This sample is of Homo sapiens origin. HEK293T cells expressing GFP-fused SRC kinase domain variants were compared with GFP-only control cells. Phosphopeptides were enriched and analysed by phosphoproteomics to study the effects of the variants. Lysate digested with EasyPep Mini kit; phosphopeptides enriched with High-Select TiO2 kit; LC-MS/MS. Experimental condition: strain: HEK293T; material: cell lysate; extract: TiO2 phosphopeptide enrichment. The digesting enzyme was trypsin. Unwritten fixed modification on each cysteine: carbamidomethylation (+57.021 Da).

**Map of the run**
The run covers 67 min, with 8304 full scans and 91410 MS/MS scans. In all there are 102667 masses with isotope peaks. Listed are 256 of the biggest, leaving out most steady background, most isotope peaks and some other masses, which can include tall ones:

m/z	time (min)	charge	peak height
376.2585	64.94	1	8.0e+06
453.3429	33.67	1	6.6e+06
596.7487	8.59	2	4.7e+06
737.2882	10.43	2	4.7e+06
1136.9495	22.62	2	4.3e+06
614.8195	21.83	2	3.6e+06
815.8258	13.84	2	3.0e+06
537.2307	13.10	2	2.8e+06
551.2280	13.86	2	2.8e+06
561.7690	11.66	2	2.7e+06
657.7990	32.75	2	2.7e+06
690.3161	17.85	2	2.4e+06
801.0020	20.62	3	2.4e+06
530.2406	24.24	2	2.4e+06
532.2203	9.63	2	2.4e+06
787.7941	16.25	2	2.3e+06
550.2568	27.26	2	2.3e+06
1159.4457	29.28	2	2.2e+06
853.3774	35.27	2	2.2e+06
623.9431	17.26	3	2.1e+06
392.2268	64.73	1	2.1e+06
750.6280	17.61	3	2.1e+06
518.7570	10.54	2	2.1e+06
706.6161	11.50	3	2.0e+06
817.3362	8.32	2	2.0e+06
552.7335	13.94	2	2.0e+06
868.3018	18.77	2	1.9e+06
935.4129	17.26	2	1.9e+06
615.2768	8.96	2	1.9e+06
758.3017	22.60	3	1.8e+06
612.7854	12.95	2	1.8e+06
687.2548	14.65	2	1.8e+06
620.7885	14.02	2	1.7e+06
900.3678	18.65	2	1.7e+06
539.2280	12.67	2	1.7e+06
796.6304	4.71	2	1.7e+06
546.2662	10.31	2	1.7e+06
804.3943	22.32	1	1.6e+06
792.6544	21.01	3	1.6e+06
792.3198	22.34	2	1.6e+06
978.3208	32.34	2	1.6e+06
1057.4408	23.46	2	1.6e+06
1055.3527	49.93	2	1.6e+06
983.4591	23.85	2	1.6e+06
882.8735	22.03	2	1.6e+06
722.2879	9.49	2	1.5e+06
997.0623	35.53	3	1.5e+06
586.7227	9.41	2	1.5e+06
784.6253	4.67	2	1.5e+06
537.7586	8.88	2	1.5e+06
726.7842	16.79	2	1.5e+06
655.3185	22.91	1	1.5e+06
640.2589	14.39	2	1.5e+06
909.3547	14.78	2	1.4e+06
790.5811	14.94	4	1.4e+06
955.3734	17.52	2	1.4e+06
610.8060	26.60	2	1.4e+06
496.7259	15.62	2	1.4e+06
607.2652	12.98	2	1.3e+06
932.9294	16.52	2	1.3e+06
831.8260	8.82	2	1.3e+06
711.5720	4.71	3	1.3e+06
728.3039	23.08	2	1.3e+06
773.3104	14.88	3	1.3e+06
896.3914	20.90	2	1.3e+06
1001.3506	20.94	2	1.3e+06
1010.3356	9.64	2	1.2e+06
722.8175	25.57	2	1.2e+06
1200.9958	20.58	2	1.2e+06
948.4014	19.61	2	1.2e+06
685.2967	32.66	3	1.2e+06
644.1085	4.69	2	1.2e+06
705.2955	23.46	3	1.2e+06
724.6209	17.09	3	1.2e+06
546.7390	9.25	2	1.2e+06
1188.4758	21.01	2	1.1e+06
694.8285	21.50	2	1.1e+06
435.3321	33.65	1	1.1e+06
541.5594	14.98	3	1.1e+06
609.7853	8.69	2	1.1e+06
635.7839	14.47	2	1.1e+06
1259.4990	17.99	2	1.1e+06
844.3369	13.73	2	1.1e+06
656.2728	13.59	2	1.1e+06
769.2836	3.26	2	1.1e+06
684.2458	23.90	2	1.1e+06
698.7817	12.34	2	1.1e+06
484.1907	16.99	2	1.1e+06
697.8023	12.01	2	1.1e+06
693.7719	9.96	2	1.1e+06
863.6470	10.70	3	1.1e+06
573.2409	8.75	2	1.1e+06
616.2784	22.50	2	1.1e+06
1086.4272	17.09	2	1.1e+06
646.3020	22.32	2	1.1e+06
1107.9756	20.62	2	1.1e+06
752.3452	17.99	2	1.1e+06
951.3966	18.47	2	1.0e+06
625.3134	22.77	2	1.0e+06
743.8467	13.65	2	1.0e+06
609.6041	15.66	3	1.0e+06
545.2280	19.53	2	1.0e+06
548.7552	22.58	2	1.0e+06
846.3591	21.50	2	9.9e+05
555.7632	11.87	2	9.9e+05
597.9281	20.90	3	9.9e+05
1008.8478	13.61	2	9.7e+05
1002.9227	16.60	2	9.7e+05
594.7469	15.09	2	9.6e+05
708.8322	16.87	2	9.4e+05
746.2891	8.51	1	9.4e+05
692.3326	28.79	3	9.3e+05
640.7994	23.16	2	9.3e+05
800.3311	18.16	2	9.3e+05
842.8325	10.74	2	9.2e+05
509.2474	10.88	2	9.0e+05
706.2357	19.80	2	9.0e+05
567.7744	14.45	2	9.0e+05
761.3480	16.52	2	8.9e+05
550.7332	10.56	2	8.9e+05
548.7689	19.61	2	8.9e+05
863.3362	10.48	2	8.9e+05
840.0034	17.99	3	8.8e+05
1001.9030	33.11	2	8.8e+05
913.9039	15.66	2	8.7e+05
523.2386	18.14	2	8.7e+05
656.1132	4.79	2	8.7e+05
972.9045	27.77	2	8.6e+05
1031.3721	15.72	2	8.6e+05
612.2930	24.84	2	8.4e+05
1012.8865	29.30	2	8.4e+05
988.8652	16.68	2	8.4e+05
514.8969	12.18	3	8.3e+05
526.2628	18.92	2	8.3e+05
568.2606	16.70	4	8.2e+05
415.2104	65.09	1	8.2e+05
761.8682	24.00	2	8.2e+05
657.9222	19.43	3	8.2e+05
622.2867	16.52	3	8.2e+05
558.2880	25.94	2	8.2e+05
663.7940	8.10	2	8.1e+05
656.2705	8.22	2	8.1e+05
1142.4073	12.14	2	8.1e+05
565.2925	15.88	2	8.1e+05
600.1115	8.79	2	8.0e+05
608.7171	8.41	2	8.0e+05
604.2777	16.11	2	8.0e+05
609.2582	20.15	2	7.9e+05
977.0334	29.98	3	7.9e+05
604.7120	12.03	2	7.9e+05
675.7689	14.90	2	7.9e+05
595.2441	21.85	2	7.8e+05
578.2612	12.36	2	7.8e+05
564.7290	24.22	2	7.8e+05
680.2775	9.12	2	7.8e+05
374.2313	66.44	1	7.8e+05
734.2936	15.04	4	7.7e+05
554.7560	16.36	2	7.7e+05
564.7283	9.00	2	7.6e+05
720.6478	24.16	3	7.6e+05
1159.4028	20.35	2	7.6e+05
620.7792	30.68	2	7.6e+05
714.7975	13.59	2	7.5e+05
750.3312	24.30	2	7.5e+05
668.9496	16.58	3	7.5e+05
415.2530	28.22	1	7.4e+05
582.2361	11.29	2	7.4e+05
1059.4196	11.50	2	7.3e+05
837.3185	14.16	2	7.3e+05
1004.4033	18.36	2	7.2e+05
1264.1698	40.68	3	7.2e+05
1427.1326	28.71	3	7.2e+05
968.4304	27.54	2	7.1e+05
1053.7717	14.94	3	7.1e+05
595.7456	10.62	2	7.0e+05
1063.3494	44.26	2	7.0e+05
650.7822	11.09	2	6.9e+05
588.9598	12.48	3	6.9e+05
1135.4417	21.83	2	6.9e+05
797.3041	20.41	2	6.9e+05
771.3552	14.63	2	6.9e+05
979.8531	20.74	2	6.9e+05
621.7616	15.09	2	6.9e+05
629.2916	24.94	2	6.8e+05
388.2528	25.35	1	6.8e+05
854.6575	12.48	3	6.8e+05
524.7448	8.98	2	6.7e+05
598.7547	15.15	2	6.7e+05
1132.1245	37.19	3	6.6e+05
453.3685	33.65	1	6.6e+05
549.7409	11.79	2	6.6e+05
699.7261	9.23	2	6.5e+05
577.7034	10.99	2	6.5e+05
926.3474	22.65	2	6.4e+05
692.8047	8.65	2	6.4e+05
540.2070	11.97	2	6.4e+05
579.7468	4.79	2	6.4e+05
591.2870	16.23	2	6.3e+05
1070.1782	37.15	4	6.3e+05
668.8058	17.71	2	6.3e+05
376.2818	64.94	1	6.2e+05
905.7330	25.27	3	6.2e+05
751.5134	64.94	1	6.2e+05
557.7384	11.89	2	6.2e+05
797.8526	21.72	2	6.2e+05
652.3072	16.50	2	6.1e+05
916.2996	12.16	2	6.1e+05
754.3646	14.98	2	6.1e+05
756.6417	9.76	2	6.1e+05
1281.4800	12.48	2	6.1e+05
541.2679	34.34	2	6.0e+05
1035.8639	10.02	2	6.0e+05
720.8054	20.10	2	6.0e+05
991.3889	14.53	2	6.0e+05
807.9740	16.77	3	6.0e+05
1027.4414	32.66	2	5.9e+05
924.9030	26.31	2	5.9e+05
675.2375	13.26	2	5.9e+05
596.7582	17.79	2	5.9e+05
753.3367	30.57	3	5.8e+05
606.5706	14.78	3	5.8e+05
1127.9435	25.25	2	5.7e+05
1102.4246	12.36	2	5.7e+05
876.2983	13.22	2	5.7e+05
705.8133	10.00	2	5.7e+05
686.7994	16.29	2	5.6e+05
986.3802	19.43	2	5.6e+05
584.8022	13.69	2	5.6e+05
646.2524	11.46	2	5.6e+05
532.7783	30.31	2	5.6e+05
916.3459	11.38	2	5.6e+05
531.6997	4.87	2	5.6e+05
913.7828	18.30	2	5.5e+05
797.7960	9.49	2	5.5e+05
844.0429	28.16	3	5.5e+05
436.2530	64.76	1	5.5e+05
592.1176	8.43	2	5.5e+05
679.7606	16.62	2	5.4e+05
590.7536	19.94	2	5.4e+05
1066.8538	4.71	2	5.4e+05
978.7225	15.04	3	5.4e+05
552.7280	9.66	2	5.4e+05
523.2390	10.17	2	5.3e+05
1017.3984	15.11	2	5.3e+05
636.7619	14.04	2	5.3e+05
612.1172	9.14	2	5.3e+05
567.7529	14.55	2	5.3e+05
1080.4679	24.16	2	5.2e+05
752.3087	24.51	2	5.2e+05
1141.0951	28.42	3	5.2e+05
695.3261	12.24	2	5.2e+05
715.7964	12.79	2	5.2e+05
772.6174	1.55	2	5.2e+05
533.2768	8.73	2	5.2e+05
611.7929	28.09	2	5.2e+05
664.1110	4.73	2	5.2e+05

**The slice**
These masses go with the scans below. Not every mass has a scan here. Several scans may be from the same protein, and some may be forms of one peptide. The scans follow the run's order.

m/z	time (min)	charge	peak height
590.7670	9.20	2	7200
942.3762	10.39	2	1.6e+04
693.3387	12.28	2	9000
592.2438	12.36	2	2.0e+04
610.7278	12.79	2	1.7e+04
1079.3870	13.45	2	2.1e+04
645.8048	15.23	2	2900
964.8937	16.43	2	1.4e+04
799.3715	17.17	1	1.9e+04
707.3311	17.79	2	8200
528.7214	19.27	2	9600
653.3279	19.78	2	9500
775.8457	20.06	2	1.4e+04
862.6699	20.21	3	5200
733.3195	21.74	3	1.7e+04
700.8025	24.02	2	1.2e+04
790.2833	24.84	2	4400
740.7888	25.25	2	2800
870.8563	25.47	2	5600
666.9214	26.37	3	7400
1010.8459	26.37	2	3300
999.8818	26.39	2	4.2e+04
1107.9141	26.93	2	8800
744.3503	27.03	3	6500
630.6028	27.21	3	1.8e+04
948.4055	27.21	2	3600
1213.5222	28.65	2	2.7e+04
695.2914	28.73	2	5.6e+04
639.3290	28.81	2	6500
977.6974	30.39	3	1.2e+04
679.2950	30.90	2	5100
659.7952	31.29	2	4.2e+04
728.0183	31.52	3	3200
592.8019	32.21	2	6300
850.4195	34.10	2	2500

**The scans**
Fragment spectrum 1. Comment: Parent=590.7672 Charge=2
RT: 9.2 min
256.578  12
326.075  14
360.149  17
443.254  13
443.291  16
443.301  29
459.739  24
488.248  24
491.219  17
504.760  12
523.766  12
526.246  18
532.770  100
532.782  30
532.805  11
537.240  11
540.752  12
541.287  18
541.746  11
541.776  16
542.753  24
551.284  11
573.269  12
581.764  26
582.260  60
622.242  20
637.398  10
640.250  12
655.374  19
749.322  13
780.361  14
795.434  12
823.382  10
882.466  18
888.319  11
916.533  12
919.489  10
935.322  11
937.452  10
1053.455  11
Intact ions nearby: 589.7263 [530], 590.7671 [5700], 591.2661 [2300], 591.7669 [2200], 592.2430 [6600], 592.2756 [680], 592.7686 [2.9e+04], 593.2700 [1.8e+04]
Assignment: EASAS(ph)PDPAKK [90%]; EAS(ph)ASPDPAKK [10%]
From: Zinc finger and BTB domain-containing protein 40 (ZBTB40, Q9NUA8)
Annotated peaks under the best match: {"int(SAS(ph))": 326.075, "y4": 443.301, "y10++": 526.246, "prec-H3PO4++": 541.776, "prec-H2O++": 581.764, "prec-NH3++": 582.260, "b7-H3PO4": 640.250, "y6": 655.374, "y8-H3PO4": 795.434, "y9-H3PO4": 882.466, "b9-H2O": 888.319}

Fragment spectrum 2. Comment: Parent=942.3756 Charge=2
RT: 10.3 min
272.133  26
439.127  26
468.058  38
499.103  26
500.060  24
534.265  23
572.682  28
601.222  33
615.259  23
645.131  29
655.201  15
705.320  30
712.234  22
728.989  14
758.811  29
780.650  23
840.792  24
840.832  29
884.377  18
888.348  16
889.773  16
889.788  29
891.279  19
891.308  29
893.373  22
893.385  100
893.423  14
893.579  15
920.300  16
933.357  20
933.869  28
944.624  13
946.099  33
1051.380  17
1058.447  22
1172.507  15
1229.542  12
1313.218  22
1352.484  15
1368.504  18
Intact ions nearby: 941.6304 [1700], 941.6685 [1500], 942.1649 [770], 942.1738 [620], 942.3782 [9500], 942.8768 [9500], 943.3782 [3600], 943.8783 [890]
Assignment: RDS(ph)SEGPPGSEGDGGGQSK [35%]; RDSS(ph)EGPPGSEGDGGGQSK [15%]
From: SNF-related serine/threonine-protein kinase (SNRK, Q9NRH2), if the peptide is right
Annotated peaks under the best match: {"b2": 272.133, "b3": 439.127, "int(DS(ph)SE)": 499.103, "y14++": 615.259, "b5": 655.201, "y8": 705.320, "b6": 712.234, "prec-H3PO4++": 893.385, "prec-H2O++": 933.357, "prec-NH3++": 933.869, "y12-NH3": 1058.447, "y13": 1172.507, "y14": 1229.542}

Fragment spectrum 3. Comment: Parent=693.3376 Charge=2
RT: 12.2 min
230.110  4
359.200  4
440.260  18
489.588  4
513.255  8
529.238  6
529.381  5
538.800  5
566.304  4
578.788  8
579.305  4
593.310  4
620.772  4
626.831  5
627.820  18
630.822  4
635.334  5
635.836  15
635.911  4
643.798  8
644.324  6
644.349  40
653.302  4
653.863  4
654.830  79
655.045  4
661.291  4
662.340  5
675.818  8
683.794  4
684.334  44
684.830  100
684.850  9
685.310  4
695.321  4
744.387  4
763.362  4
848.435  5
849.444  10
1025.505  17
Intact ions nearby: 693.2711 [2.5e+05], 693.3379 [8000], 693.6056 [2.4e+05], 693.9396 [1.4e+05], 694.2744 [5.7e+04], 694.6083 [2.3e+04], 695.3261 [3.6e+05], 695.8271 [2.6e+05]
Assignment: QTPPARQS(ph)PPAR [55%]
From: Melanoma-associated antigen D1 (MAGED1, Q9Y5V3), if the peptide is right
Annotated peaks: {"b2": 230.110, "y4": 440.260, "y10++": 578.788, "prec-H3PO4++": 644.349, "prec-H2O++": 684.334, "prec-NH3++": 684.830, "b8-H3PO4": 848.435}

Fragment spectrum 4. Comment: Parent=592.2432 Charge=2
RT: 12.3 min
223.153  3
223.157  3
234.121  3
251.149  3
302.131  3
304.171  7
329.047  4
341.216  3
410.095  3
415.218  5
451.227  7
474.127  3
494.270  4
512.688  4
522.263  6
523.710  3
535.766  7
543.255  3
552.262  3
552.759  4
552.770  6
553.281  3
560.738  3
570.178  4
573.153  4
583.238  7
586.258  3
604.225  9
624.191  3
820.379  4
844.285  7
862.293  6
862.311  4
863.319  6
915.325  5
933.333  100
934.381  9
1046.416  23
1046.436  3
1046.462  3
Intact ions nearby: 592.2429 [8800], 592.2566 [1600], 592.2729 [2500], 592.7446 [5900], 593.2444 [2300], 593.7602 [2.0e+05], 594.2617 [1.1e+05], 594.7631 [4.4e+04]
Assignment: HLAEEY(ph)GER [99%]
From: WD repeat-containing protein 44 (WDR44, Q5JSH3)
Annotated peaks: {"a2": 223.157, "b2": 251.149, "b3-H2O": 304.171, "b4": 451.227, "y8++": 523.710, "prec-H3PO4++": 543.255, "int(AEEY(ph))": 573.153, "prec-H2O++": 583.238, "y6-H2O": 844.285, "y6": 862.293, "b7-H2O": 862.311, "y7-H2O": 915.325, "y7": 933.333, "y8": 1046.416}

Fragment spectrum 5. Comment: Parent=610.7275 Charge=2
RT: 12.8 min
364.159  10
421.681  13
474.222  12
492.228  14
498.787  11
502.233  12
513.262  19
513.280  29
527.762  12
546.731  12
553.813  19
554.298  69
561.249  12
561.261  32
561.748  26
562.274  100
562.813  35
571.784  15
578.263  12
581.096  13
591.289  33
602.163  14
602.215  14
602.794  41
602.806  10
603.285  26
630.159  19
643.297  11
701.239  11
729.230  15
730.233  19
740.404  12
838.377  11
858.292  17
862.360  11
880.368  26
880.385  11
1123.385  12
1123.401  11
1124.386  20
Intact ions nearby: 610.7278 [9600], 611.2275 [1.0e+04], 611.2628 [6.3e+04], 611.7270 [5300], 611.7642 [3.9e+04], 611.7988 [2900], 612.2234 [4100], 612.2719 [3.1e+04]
Assignment: PY(ph)ECVQCGK [98%]
From: Zinc finger protein 24 (ZNF24, P17028) (or a close relative)
Annotated peaks: {"y3": 364.159, "y4": 492.228, "prec-H3PO4++": 561.748, "y5": 591.289, "a4": 602.163, "prec-NH3++": 602.215, "b4": 630.159, "a5": 701.239, "b5": 729.230, "y7-H2O": 862.360, "y7": 880.368, "y8": 1123.401}

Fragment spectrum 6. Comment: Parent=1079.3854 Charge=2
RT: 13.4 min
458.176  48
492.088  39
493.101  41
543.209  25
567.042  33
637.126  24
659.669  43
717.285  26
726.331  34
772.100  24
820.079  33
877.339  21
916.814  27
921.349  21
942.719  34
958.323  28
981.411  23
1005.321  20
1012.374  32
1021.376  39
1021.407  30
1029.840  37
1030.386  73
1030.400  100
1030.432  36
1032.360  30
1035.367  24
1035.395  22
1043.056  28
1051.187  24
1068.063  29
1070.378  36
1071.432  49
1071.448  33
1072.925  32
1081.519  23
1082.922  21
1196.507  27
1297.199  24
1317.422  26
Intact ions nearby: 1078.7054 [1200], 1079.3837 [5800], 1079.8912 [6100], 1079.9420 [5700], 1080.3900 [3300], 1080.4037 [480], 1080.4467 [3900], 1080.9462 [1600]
Assignment: HIVS(ph)NDSSDS(ph)DDESHEPK [20%]; HIVSNDS(ph)SDS(ph)DDESHEPK [10%]; HIVS(ph)NDSSDSDDES(ph)HEPK [10%]; HIVSNDSS(ph)DS(ph)DDESHEPK [5%]
From: Cytosolic phospholipase A2 (PLA2G4A, P47712), if the peptide is right
Annotated peaks under the best match: {"y6": 726.331, "prec-H3PO4++": 1030.400, "b9": 1035.367, "prec-H2O++": 1070.378, "b11": 1317.422}

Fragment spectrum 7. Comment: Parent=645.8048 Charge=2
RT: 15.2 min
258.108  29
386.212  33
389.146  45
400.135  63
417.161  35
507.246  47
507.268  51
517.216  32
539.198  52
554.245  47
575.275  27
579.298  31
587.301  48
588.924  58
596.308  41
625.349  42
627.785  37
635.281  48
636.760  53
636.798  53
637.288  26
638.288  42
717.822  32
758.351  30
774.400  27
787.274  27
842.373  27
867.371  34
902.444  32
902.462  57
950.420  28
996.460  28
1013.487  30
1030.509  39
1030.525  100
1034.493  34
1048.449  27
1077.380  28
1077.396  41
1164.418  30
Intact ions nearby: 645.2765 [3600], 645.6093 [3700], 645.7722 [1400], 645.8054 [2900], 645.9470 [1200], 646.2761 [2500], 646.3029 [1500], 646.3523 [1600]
Assignment: MEQQQLEEQK [90%]
From: Lymphoid-specific helicase (HELLS, Q9NRZ9)
Annotated peaks: {"b3": 389.146, "y8-NH3++": 507.246, "b4": 517.216, "prec-H2O++": 636.798, "prec-NH3++": 637.288, "b6": 758.351, "y6": 774.400, "y7": 902.462, "y8-NH3": 1013.487, "y8": 1030.509}

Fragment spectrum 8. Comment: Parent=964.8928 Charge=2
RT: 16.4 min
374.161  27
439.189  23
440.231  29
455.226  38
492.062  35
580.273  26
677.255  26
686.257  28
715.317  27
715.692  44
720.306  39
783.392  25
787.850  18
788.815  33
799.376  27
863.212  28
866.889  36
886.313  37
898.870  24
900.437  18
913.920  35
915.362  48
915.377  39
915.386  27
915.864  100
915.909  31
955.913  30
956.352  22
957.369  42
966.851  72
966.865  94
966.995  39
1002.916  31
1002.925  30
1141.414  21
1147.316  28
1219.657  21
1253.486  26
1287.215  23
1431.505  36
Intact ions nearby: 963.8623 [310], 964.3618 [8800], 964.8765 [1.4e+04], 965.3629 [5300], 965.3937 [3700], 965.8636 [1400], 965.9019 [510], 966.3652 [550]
Assignment: QEAGIS(ph)EGQGTAGEEEEK [50%]; QEAGISEGQGT(ph)AGEEEEK [5%]
From: Density-regulated protein (DENR, O43583), if the peptide is right
Annotated peaks under the best match: {"y6": 720.306, "prec-H3PO4++": 915.909}

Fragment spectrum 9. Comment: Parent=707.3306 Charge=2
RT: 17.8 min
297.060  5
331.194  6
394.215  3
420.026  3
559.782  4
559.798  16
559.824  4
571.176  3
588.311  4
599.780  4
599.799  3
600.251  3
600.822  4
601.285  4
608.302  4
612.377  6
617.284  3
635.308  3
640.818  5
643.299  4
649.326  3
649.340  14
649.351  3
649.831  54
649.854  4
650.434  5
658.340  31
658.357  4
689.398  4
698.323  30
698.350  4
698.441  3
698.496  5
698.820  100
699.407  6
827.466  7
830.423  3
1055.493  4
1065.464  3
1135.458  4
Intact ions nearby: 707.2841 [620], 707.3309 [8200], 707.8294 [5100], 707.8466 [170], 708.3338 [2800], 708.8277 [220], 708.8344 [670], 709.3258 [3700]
Assignment: QS(ph)PGHQSPLASPK [99%]
From: Zinc finger protein 687 (ZNF687, Q8N1G0)
Annotated peaks: {"y3": 331.194, "y11++": 559.798, "y6": 612.377, "b6-H3PO4": 617.284, "y12++": 643.299, "prec-H3PO4++": 658.340, "prec-H2O++": 698.323, "prec-NH3++": 698.820, "y7": 699.407, "y8": 827.466, "b10-H2O": 1065.464}

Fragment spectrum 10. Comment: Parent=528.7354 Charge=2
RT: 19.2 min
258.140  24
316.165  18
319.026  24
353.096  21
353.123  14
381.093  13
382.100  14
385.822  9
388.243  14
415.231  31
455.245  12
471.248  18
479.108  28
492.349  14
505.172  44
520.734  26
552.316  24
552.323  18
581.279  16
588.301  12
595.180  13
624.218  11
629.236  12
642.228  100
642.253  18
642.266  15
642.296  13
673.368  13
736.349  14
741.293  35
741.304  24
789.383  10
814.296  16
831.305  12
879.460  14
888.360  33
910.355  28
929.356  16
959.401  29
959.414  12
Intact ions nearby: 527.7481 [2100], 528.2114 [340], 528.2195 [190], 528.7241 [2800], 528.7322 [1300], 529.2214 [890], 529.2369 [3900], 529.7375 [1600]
Assignment: PAFVHY(ph)DK [99%]
From: Proline-, glutamic acid- and leucine-rich protein 1 (PELP1, Q8IZL8)
Annotated peaks: {"b3": 316.165, "b4": 415.231, "y3": 505.172, "y4-H2O": 624.218, "y4": 642.228, "y5": 741.293, "y6": 888.360, "b7": 910.355, "y7": 959.401}

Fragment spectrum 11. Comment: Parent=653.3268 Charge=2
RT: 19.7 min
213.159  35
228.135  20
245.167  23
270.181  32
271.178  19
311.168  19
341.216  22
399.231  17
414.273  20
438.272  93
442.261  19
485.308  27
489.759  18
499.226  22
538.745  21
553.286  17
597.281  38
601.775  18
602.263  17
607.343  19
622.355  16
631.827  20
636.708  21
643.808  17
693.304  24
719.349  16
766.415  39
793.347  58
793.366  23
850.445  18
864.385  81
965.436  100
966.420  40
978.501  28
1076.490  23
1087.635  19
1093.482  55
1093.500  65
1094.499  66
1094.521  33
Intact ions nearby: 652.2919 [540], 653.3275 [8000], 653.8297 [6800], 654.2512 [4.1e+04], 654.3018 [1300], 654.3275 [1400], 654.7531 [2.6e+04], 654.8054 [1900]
Assignment: LVGATATSS(ph)PPPK [75%]; LVGATATS(ph)SPPPK [15%]; LVGATAT(ph)SSPPPK [5%]
From: UAP56-interacting factor (FYTTD1, Q96QD9)
Annotated peaks under the best match: {"b2": 213.159, "int(VGA)": 228.135, "b3": 270.181, "b4": 341.216, "a5": 414.273, "y4": 438.272, "b5": 442.261, "y11-NH3++": 538.745, "y8-H3PO4": 766.415, "y7": 793.347, "y8": 864.385, "b10": 965.436, "y11": 1093.500, "y11 isotope": 1094.499}

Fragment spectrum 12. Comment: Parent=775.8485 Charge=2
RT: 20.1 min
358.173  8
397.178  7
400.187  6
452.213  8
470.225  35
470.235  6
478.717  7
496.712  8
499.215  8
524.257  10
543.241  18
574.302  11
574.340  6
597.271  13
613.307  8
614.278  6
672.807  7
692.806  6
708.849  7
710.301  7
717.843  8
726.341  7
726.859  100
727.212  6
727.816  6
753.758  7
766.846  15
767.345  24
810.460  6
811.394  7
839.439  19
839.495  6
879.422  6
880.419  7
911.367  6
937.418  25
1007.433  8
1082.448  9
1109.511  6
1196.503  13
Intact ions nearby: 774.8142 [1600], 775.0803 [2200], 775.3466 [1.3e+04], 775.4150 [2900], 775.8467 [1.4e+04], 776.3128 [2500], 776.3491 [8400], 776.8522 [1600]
Assignment: PASVDGSPVS(ph)PSTNR [70%]
From: Insulin receptor substrate 1 (IRS1, P35568), if the peptide is right
Annotated peaks: {"int(PSTN)": 400.187, "b5-H2O": 452.213, "b5": 470.225, "y5": 574.302, "b7": 614.278, "prec-H3PO4++": 726.859, "prec-H2O++": 766.846, "prec-NH3++": 767.345, "y8-H3PO4": 839.439, "b10-H3PO4": 879.422, "y8": 937.418, "y9-NH3": 1007.433, "y11": 1196.503}

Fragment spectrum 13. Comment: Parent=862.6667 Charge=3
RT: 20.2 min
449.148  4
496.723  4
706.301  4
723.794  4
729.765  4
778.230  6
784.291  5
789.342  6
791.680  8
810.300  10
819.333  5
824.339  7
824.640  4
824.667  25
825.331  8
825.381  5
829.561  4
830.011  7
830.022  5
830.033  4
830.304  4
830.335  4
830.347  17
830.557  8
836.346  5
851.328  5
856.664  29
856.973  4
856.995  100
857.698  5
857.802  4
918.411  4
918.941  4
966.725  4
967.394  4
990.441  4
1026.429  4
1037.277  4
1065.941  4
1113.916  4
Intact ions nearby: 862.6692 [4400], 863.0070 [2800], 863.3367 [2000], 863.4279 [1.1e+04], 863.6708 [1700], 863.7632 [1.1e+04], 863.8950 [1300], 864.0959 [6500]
Assignment: QES(ph)CS(ph)PHHPQVLAQQGSGSS(ph)PK [35%]; QES(ph)CS(ph)PHHPQVLAQQGSGS(ph)SPK [10%]; QES(ph)CS(ph)PHHPQVLAQQGS(ph)GSSPK [5%]
From: Zinc finger protein 687 (ZNF687, Q8N1G0), if the peptide is right
Annotated peaks under the best match: {"y8-NH3": 810.300, "prec-H3PO4+++": 830.011, "prec-H2O+++": 856.664, "prec-NH3+++": 856.995, "b17-H3PO4++": 967.394, "y10": 1026.429}

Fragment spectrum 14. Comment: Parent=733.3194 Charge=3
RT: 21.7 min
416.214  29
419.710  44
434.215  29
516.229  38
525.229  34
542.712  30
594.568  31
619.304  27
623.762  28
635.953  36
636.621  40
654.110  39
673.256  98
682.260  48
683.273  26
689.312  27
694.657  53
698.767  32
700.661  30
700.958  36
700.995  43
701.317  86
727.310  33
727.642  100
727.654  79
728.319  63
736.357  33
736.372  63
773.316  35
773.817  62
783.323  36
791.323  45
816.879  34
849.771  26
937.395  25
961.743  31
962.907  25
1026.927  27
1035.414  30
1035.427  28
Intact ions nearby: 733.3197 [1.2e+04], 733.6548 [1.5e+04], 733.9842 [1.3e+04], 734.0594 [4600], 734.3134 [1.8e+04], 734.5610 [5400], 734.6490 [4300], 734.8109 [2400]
Assignment: KSEAGHASS(ph)PDSEVTSLCQK [60%]; KSEAGHAS(ph)SPDSEVTSLCQK [20%]; KSEAGHASSPDS(ph)EVTSLCQK [10%]
From: Zinc finger CCHC domain-containing protein 8 (ZCCHC8, Q6NZY4)
Annotated peaks under the best match: {"b4": 416.214, "b11-H3PO4++": 525.229, "b13-H2O++": 673.256, "b13++": 682.260, "prec-H3PO4+++": 700.661, "prec-H3PO4+++ isotope": 700.995, "prec-H2O+++": 727.310, "prec-NH3+++": 727.642, "y6": 736.372, "b15-H2O++": 773.316, "b15-NH3++": 773.817, "y19-NH3++": 1026.927, "y19++": 1035.427}

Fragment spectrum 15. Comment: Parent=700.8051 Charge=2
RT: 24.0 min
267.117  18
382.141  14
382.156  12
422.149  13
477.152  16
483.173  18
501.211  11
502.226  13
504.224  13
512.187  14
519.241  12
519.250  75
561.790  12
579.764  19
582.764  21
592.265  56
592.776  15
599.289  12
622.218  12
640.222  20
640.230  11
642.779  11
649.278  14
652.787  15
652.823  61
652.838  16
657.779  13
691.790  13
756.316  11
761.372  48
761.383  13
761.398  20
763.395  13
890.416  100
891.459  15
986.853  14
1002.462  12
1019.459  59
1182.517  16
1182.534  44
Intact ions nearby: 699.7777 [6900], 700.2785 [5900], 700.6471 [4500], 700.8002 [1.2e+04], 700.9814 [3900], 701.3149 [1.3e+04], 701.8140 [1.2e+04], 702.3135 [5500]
Assignment: SMYEEEINETR [99%]
From: Lamin-B1 (LMNB1, P20700)
Annotated peaks: {"b3": 382.141, "y4-NH3": 502.226, "y4": 519.250, "y9-H2O++": 582.764, "b5-H2O": 622.218, "b5": 640.230, "prec-H2O++": 691.790, "y6": 761.383, "y7": 890.416, "y8": 1019.459, "y9": 1182.534}

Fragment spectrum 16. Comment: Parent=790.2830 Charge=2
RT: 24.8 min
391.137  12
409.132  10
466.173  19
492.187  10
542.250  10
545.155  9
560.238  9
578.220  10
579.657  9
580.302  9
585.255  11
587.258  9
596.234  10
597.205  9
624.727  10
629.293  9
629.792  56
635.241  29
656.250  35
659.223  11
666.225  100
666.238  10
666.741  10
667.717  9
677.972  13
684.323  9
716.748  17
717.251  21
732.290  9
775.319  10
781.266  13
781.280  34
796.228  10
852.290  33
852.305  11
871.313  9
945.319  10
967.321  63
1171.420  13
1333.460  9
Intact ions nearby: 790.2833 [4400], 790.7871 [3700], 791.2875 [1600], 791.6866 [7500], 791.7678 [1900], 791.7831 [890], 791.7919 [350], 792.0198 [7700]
Assignment: FTCGFDGCGSTY(ph)K [98%]
From: Zinc finger protein Rlf (RLF, Q13129)
Annotated peaks: {"b3-H2O": 391.137, "b4": 466.173, "y4": 578.220, "y5": 635.241, "y11++": 666.225, "y12++": 716.748, "y12++ isotope": 717.251, "prec-H2O++": 781.280, "y7": 852.290, "b8": 945.319, "y8": 967.321, "y10": 1171.420}

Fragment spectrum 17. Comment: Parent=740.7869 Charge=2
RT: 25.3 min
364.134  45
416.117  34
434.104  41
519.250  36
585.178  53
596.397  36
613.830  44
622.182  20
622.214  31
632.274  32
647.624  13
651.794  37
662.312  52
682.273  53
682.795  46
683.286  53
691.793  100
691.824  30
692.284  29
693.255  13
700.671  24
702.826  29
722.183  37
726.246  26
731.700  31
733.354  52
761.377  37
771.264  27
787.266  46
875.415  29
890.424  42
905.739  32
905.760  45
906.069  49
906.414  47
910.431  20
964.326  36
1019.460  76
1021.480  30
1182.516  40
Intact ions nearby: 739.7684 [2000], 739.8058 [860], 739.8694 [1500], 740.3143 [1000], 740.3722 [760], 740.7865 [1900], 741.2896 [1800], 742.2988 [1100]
Compared with scan 15, this peptide measures about 79.96 Da heavier. Shared peaks include that scan's y4, y6, y7, y8 and y9.
Assignment: S(ph)MYEEEINETR [99%]
From: Lamin-B1 (LMNB1, P20700)
Annotated peaks: {"b3-H3PO4": 364.134, "y4": 519.250, "b5-H3PO4": 622.214, "prec-H3PO4++": 691.793, "y6": 761.377, "y7": 890.424, "y8": 1019.460, "y9": 1182.516}

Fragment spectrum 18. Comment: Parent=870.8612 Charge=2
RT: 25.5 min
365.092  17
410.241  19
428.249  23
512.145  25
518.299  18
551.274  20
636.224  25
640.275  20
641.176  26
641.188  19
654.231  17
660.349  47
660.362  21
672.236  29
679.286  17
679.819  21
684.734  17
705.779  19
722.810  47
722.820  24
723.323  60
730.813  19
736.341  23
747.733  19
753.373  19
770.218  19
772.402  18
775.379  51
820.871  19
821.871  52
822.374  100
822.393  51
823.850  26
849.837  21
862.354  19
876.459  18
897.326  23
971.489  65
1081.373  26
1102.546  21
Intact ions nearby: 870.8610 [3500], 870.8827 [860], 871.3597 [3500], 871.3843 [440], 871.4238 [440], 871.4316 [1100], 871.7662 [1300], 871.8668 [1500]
Assignment: SS(ph)QEEEPVDPQLM(ox)R [45%]; S(ph)SQEEEPVDPQLM(ox)R [45%]
From: Pre-B-cell leukemia transcription factor 2 (PBX2, P40425)
Annotated peaks under the best match: {"b3-H2O": 365.092, "b4": 512.145, "b5": 641.176, "y5": 660.349, "b6-H3PO4": 672.236, "y11++": 679.819, "b6": 770.218, "y6": 775.379, "prec-H3PO4++": 821.871, "prec-H3PO4++ isotope": 822.374, "prec-NH3++": 862.354, "y8": 971.489, "b9": 1081.373}

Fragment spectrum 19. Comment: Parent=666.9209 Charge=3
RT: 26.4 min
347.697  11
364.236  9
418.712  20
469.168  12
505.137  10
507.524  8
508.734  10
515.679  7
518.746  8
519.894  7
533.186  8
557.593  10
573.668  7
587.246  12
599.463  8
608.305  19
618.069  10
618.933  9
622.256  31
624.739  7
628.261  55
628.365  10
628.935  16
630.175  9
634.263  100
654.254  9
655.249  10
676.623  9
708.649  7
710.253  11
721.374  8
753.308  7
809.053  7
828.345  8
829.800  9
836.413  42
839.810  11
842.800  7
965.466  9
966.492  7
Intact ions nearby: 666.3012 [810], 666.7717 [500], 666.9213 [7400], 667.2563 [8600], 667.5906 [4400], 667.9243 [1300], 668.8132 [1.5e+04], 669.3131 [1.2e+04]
Assignment: LLHEDLDES(ph)DDDMDEK [90%]
From: Arf-GAP with SH3 domain, ANK repeat and PH domain-containing protein 2 (ASAP2, O43150)
Annotated peaks: {"b3": 364.236, "b7++": 418.712, "y9-H3PO4++": 533.186, "y9-NH3++": 573.668, "b5": 608.305, "prec-H3PO4+++": 634.263, "b6": 721.374, "b7": 836.413, "b8": 965.466}

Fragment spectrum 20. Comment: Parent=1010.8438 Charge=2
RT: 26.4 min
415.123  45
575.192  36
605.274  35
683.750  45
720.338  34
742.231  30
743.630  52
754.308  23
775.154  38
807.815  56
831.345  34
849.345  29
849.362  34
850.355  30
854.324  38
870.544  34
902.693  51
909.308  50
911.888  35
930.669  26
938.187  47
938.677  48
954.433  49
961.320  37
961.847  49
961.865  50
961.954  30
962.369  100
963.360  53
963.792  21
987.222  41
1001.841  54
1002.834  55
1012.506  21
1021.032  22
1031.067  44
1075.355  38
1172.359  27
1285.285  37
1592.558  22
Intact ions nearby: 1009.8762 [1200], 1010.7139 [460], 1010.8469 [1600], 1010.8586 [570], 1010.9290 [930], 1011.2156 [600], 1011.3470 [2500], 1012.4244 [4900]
Assignment: SENEDDS(ph)EWEDVDDEK [85%]; S(ph)ENEDDSEWEDVDDEK [5%]
From: Protein LTV1 homolog (LTV1, Q96GA3)
Annotated peaks under the best match: {"b5": 575.192, "y5": 605.274, "y7-H2O": 831.345, "y7": 849.345, "y7 isotope": 850.355, "prec-H3PO4++": 961.847, "prec-H2O++": 1001.841, "b9": 1172.359, "y13-H3PO4": 1592.558}

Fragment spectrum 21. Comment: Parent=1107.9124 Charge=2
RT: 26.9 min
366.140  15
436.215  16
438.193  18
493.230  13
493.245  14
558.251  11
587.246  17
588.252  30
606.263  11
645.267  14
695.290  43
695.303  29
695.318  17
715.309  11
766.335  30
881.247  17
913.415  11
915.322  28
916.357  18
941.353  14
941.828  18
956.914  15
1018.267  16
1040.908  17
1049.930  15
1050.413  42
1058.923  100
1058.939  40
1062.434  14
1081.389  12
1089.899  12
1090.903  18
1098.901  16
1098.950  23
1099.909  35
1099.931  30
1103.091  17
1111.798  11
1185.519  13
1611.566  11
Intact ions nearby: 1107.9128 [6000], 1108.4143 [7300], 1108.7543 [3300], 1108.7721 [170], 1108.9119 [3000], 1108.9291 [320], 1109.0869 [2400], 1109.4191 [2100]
Assignment: ESVASMGADS(ph)GDDFASDGSSSR [50%]; ESVAS(ph)MGADSGDDFASDGSSSR [10%]
From: Golgin subfamily A member 1 (GOLGA1, Q92805), if the peptide is right
Annotated peaks under the best match: {"y4": 436.215, "y5": 493.230, "b6-H2O": 587.246, "y7": 695.290, "b8-H2O": 715.309, "y8": 766.335, "y9": 913.415, "y19-NH3++": 941.828, "prec-H3PO4++": 1058.923, "prec-H2O++": 1098.901}

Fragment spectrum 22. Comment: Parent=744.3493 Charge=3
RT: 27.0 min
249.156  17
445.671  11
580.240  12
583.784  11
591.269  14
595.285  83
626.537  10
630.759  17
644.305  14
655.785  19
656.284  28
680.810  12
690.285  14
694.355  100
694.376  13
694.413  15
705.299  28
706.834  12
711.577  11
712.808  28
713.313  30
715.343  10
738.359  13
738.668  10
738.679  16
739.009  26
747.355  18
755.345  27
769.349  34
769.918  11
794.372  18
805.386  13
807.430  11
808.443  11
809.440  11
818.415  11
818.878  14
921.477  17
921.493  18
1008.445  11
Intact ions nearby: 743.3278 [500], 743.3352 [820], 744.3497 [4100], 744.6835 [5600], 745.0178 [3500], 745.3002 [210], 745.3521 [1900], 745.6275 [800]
Assignment: YLTEHPDPNNENIVGYNNK [90%]
From: Pre-mRNA-processing-splicing factor 8 (PRPF8, Q6P2Q9)
Annotated peaks: {"a2": 249.156, "b10++": 591.269, "y5": 595.285, "b5": 644.305, "b11++": 655.785, "b11++ isotope": 656.284, "y6": 694.355, "b12++": 712.808, "b12++ isotope": 713.313, "prec-NH3+++": 738.679, "prec-NH3+++ isotope": 739.009, "b13++": 769.349, "y14++": 794.372, "y7": 807.430, "b14++": 818.878, "y8": 921.477}

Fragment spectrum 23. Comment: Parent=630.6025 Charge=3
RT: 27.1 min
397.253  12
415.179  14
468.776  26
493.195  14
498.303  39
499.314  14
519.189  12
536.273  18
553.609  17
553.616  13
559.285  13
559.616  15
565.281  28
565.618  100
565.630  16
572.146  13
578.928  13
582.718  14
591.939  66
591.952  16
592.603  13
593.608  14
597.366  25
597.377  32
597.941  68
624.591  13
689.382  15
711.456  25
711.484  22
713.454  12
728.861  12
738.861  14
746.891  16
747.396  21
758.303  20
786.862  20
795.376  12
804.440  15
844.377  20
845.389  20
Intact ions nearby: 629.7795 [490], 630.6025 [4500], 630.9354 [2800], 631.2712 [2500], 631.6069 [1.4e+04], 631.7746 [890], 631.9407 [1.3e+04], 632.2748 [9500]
Assignment: SDDSKS(ph)SS(ph)PELVTHLK [25%]; SDDSKSS(ph)S(ph)PELVTHLK [25%]; SDDS(ph)KSSS(ph)PELVTHLK [20%]; SDDSKS(ph)S(ph)SPELVTHLK [5%]
From: Rho GTPase-activating protein 1 (ARHGAP1, Q07960), if the peptide is right
Annotated peaks under the best match: {"y3": 397.253, "y8++": 468.776, "y4": 498.303, "y5": 597.377, "prec-H3PO4+++": 597.941, "prec-H2O+++": 624.591, "y13++": 786.862, "y14-H3PO4++": 795.376, "y14++": 844.377}

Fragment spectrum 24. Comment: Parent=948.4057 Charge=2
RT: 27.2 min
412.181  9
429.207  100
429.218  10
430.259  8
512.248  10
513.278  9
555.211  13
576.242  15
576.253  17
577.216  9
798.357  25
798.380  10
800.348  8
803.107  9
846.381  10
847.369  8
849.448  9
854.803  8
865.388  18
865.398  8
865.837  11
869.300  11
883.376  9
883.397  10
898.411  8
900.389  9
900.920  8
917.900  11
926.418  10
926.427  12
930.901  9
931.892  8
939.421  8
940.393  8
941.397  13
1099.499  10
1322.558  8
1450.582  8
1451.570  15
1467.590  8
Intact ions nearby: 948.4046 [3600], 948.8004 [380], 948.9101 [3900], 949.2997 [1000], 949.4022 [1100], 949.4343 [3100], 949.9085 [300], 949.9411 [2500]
Assignment: QEGQVGHY(ph)ELVM(ox)PQAN [60%]
From: NF-kappa-B-repressing factor (NKRF, O15226), if the peptide is right
Annotated peaks: {"y4-NH3": 412.181, "y4": 429.207, "y5-CH4SO": 512.248, "y5": 576.242, "b12-NH3": 1450.582, "b12": 1467.590}

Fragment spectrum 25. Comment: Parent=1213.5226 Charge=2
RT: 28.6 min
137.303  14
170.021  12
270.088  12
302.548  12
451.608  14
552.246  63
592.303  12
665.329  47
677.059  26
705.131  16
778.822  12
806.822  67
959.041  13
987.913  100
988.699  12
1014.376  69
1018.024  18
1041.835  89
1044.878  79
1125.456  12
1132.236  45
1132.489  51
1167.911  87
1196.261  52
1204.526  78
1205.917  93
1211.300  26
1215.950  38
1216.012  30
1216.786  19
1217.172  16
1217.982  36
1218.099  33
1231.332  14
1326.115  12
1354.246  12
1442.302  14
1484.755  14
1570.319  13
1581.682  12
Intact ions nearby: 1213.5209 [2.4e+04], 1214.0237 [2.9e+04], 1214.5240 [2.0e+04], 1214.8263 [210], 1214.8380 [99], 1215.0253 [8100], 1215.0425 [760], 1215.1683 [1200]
Assignment: HGDEIITSTTSNY(ph)ETQTFSSK [35%]; HGDEIITSTTSNYETQTFSS(ph)K [5%]; HGDEIITSTTSNYETQTFS(ph)SK [5%]
From: Pre-mRNA-processing-splicing factor 8 (PRPF8, Q6P2Q9), if the peptide is right
Annotated peaks under the best match: {"b5": 552.246, "b6": 665.329, "y13-NH3++": 778.822, "prec-H2O++": 1204.526}

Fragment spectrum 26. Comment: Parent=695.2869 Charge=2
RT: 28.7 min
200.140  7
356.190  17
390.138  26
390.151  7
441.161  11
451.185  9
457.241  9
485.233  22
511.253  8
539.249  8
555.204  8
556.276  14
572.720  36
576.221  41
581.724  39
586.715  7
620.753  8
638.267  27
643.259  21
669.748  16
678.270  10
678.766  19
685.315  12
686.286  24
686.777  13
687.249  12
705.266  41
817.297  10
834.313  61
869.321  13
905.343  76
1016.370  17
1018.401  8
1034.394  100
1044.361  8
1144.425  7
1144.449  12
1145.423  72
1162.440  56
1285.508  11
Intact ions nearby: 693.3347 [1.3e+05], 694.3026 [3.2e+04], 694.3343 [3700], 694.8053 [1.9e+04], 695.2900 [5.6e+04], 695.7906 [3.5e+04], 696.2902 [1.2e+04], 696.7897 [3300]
Assignment: NLQEAEEWY(ph)K [99%]
From: Vimentin (VIM, P08670) (or a close relative)
Annotated peaks: {"a2": 200.140, "b3": 356.190, "y2": 390.138, "a4": 457.241, "b4": 485.233, "b5-NH3": 539.249, "b5": 556.276, "y8-H2O++": 572.720, "y3": 576.221, "y8++": 581.724, "y9++": 638.267, "b6": 685.315, "prec-H2O++": 686.286, "prec-NH3++": 686.777, "y4-H2O": 687.249, "y4": 705.266, "y5": 834.313, "y6": 905.343, "y7-H2O": 1016.370, "y7": 1034.394, "y8-H2O": 1144.425, "y8-NH3": 1145.423, "y8": 1162.440}

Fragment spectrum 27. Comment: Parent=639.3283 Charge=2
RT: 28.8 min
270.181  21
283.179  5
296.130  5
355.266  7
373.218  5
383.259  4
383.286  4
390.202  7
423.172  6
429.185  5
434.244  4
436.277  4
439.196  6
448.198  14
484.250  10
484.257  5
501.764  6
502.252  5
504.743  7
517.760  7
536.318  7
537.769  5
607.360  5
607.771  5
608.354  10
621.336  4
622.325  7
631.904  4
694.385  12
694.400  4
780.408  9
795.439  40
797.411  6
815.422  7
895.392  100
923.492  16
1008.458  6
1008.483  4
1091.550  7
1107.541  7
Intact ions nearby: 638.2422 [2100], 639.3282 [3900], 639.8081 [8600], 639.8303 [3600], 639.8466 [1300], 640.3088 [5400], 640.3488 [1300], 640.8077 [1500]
Assignment: AVVLPGGTATS(ph)PK [75%]; AVVLPGGTAT(ph)SPK [10%]; AVVLPGGT(ph)ATSPK [5%]
From: Zinc finger protein 687 (ZNF687, Q8N1G0)
Annotated peaks under the best match: {"b3": 270.181, "b4": 383.259, "y9-H2O++": 439.196, "y9++": 448.198, "y10++": 504.743, "y9-H3PO4": 797.411, "y9": 895.392, "y10": 1008.483, "y11": 1107.541}

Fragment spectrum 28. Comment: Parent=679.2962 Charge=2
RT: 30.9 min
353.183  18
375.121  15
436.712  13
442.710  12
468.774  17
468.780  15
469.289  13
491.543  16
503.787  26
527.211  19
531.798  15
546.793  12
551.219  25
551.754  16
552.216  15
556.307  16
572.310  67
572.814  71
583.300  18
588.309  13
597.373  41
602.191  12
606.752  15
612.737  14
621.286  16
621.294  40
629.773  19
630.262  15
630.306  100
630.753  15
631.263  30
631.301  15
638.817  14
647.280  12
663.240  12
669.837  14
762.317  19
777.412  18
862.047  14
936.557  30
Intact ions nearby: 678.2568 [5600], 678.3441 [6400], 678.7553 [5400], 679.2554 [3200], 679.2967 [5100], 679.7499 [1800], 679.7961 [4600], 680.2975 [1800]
Assignment: S(ph)SS(ph)PELVTHLK [40%]; SS(ph)S(ph)PELVTHLK [25%]; S(ph)S(ph)SPELVTHLK [20%]
From: Rho GTPase-activating protein 1 (ARHGAP1, Q07960)
Annotated peaks under the best match: {"y8++": 468.780, "y5": 597.373, "prec-H3PO4++": 630.306, "b6-H3PO4": 663.240, "b7-H3PO4": 762.317, "y8": 936.557}

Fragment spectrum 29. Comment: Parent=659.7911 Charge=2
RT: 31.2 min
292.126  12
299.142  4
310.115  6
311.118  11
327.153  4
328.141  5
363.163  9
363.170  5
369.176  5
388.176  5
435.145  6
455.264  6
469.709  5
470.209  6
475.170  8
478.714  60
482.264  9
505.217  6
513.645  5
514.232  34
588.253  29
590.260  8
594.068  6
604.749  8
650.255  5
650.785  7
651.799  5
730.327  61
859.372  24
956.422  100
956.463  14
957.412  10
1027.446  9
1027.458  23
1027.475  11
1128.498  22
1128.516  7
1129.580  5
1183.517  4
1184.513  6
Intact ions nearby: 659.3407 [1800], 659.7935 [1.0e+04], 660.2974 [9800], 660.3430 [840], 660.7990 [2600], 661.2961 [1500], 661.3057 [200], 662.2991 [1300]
Assignment: no reliable match

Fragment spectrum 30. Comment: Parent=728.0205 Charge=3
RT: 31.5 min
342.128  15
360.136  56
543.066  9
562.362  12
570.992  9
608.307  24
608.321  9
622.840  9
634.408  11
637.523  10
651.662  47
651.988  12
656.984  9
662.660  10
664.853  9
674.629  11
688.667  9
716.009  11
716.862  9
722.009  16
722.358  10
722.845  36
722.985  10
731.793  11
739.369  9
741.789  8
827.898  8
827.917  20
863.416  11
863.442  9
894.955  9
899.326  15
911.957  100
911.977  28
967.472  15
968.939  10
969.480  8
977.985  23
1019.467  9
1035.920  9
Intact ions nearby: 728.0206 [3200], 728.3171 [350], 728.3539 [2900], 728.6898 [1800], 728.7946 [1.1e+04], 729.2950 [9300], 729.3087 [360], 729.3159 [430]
Assignment: TEEPAPIPISHSATS(ph)PPGSVK [65%]; TEEPAPIPISHSAT(ph)SPPGSVK [10%]
From: Sal-like protein 1 (SALL1, Q9NSC2), if the peptide is right
Annotated peaks under the best match: {"b3-H2O": 342.128, "b3": 360.136, "y18+++": 608.307, "prec-H2O+++": 722.009, "y14++": 722.845, "y16++": 827.917, "y17++": 863.442, "y18++": 911.957, "y19-H2O++": 967.472, "b19++": 968.939, "b20-H3PO4++": 969.480}

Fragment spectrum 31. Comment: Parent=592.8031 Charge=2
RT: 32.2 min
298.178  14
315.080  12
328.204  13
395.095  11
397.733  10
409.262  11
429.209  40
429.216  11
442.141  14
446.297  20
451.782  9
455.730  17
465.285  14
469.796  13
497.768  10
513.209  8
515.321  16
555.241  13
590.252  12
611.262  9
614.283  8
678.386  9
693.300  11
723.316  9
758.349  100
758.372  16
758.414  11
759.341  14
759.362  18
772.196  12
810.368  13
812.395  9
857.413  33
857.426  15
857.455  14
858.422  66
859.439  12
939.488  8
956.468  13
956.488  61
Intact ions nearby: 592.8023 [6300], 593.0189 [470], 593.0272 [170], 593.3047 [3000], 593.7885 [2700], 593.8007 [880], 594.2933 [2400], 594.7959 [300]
Assignment: EVVVY(ph)APLSK [85%]
From: Lymphoid-specific helicase (HELLS, Q9NRZ9)
Annotated peaks: {"int(PLS)": 298.178, "y7++": 429.209, "int(VVY(ph)A)": 513.209, "y5": 515.321, "b6-H2O": 723.316, "y6": 758.349, "y7": 857.413, "y8": 956.488}

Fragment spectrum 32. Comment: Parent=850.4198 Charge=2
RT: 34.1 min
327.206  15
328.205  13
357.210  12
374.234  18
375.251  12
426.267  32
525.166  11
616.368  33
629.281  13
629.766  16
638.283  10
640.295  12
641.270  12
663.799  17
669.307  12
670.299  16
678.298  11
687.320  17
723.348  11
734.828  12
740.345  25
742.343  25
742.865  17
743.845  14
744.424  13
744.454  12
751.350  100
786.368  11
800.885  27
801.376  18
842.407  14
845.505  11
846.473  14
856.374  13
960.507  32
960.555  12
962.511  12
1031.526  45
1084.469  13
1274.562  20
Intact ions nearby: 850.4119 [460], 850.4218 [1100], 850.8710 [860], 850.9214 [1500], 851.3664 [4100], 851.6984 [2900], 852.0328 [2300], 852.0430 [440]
Assignment: VVQVY(ph)ADTQEINLK [99%]
From: E3 ubiquitin-protein ligase TRIM33 (TRIM33, Q9UPN9)
Annotated peaks: {"b3": 327.206, "y3-NH3": 357.210, "y3": 374.234, "b4": 426.267, "y5": 616.368, "y10-NH3++": 629.281, "b5": 669.307, "y11++": 687.320, "b6": 740.345, "y12-H2O++": 742.343, "y6": 744.424, "y12++": 751.350, "y13++": 800.885, "y8": 960.507, "y9": 1031.526, "b9": 1084.469, "y10": 1274.562}

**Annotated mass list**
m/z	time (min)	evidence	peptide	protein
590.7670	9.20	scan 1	EASAS(ph)PDPAKK (site uncertain)	ZBTB40
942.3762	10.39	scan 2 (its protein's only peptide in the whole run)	RDS(ph)SEGPPGSEGDGGGQSK (only a guess)	SNRK, if the peptide is right (rests on one peptide)
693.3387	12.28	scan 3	QTPPARQS(ph)PPAR (uncertain)	MAGED1, if the peptide is right
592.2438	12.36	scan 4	HLAEEY(ph)GER	WDR44
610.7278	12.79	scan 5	PY(ph)ECVQCGK	ZNF24 (or a close relative)
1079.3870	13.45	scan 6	HIVS(ph)NDSSDS(ph)DDESHEPK (only a guess)	PLA2G4A, if the peptide is right
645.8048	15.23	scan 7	MEQQQLEEQK	HELLS
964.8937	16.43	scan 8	QEAGIS(ph)EGQGTAGEEEEK (uncertain)	DENR, if the peptide is right
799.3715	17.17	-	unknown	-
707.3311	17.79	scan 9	QS(ph)PGHQSPLASPK	ZNF687
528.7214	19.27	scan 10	PAFVHY(ph)DK	PELP1
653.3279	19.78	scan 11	LVGATATSS(ph)PPPK (site uncertain)	FYTTD1
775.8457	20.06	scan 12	PASVDGSPVS(ph)PSTNR (uncertain)	IRS1, if the peptide is right
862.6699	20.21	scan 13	QES(ph)CS(ph)PHHPQVLAQQGSGSS(ph)PK (only a guess)	ZNF687, if the peptide is right
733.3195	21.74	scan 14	KSEAGHASS(ph)PDSEVTSLCQK (site uncertain)	ZCCHC8
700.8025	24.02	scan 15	SMYEEEINETR	LMNB1
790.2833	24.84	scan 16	FTCGFDGCGSTY(ph)K	RLF
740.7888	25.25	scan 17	S(ph)MYEEEINETR	LMNB1
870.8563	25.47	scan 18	SS(ph)QEEEPVDPQLM(ox)R (site uncertain)	PBX2
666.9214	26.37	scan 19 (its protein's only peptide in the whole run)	LLHEDLDES(ph)DDDMDEK	ASAP2 (rests on one peptide)
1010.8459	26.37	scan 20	SENEDDS(ph)EWEDVDDEK (site uncertain)	LTV1
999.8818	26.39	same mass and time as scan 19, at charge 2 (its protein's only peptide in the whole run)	LLHEDLDES(ph)DDDMDEK	ASAP2 (rests on one peptide)
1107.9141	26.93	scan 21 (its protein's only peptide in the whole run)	ESVASMGADS(ph)GDDFASDGSSSR (only a guess)	GOLGA1, if the peptide is right (rests on one peptide)
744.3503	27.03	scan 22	YLTEHPDPNNENIVGYNNK	PRPF8
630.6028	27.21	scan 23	SDDSKS(ph)SS(ph)PELVTHLK (only a guess)	ARHGAP1, if the peptide is right
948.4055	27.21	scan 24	QEGQVGHY(ph)ELVM(ox)PQAN (uncertain)	NKRF, if the peptide is right
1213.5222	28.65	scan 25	HGDEIITSTTSNY(ph)ETQTFSSK (only a guess)	PRPF8, if the peptide is right
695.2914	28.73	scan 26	NLQEAEEWY(ph)K	VIM (or a close relative)
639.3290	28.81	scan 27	AVVLPGGTATS(ph)PK (site uncertain)	ZNF687
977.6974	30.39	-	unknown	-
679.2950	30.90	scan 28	S(ph)SS(ph)PELVTHLK (site uncertain)	ARHGAP1
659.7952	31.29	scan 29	unknown	-
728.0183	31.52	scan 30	TEEPAPIPISHSATS(ph)PPGSVK (uncertain)	SALL1, if the peptide is right
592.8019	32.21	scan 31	EVVVY(ph)APLSK	HELLS
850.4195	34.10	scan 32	VVQVY(ph)ADTQEINLK	TRIM33

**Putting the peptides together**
- Scans 7 and 31: 2 peptides of Lymphoid-specific helicase (HELLS, Q9NRZ9). These scans cover residues 86-95 and 465-474 of its 838 residues.
- Scans 9 and 27: 2 peptides of Zinc finger protein 687 (ZNF687, Q8N1G0). These scans cover residues 265-277 and 423-435 of its 1237 residues. Scan 13 may belong here too.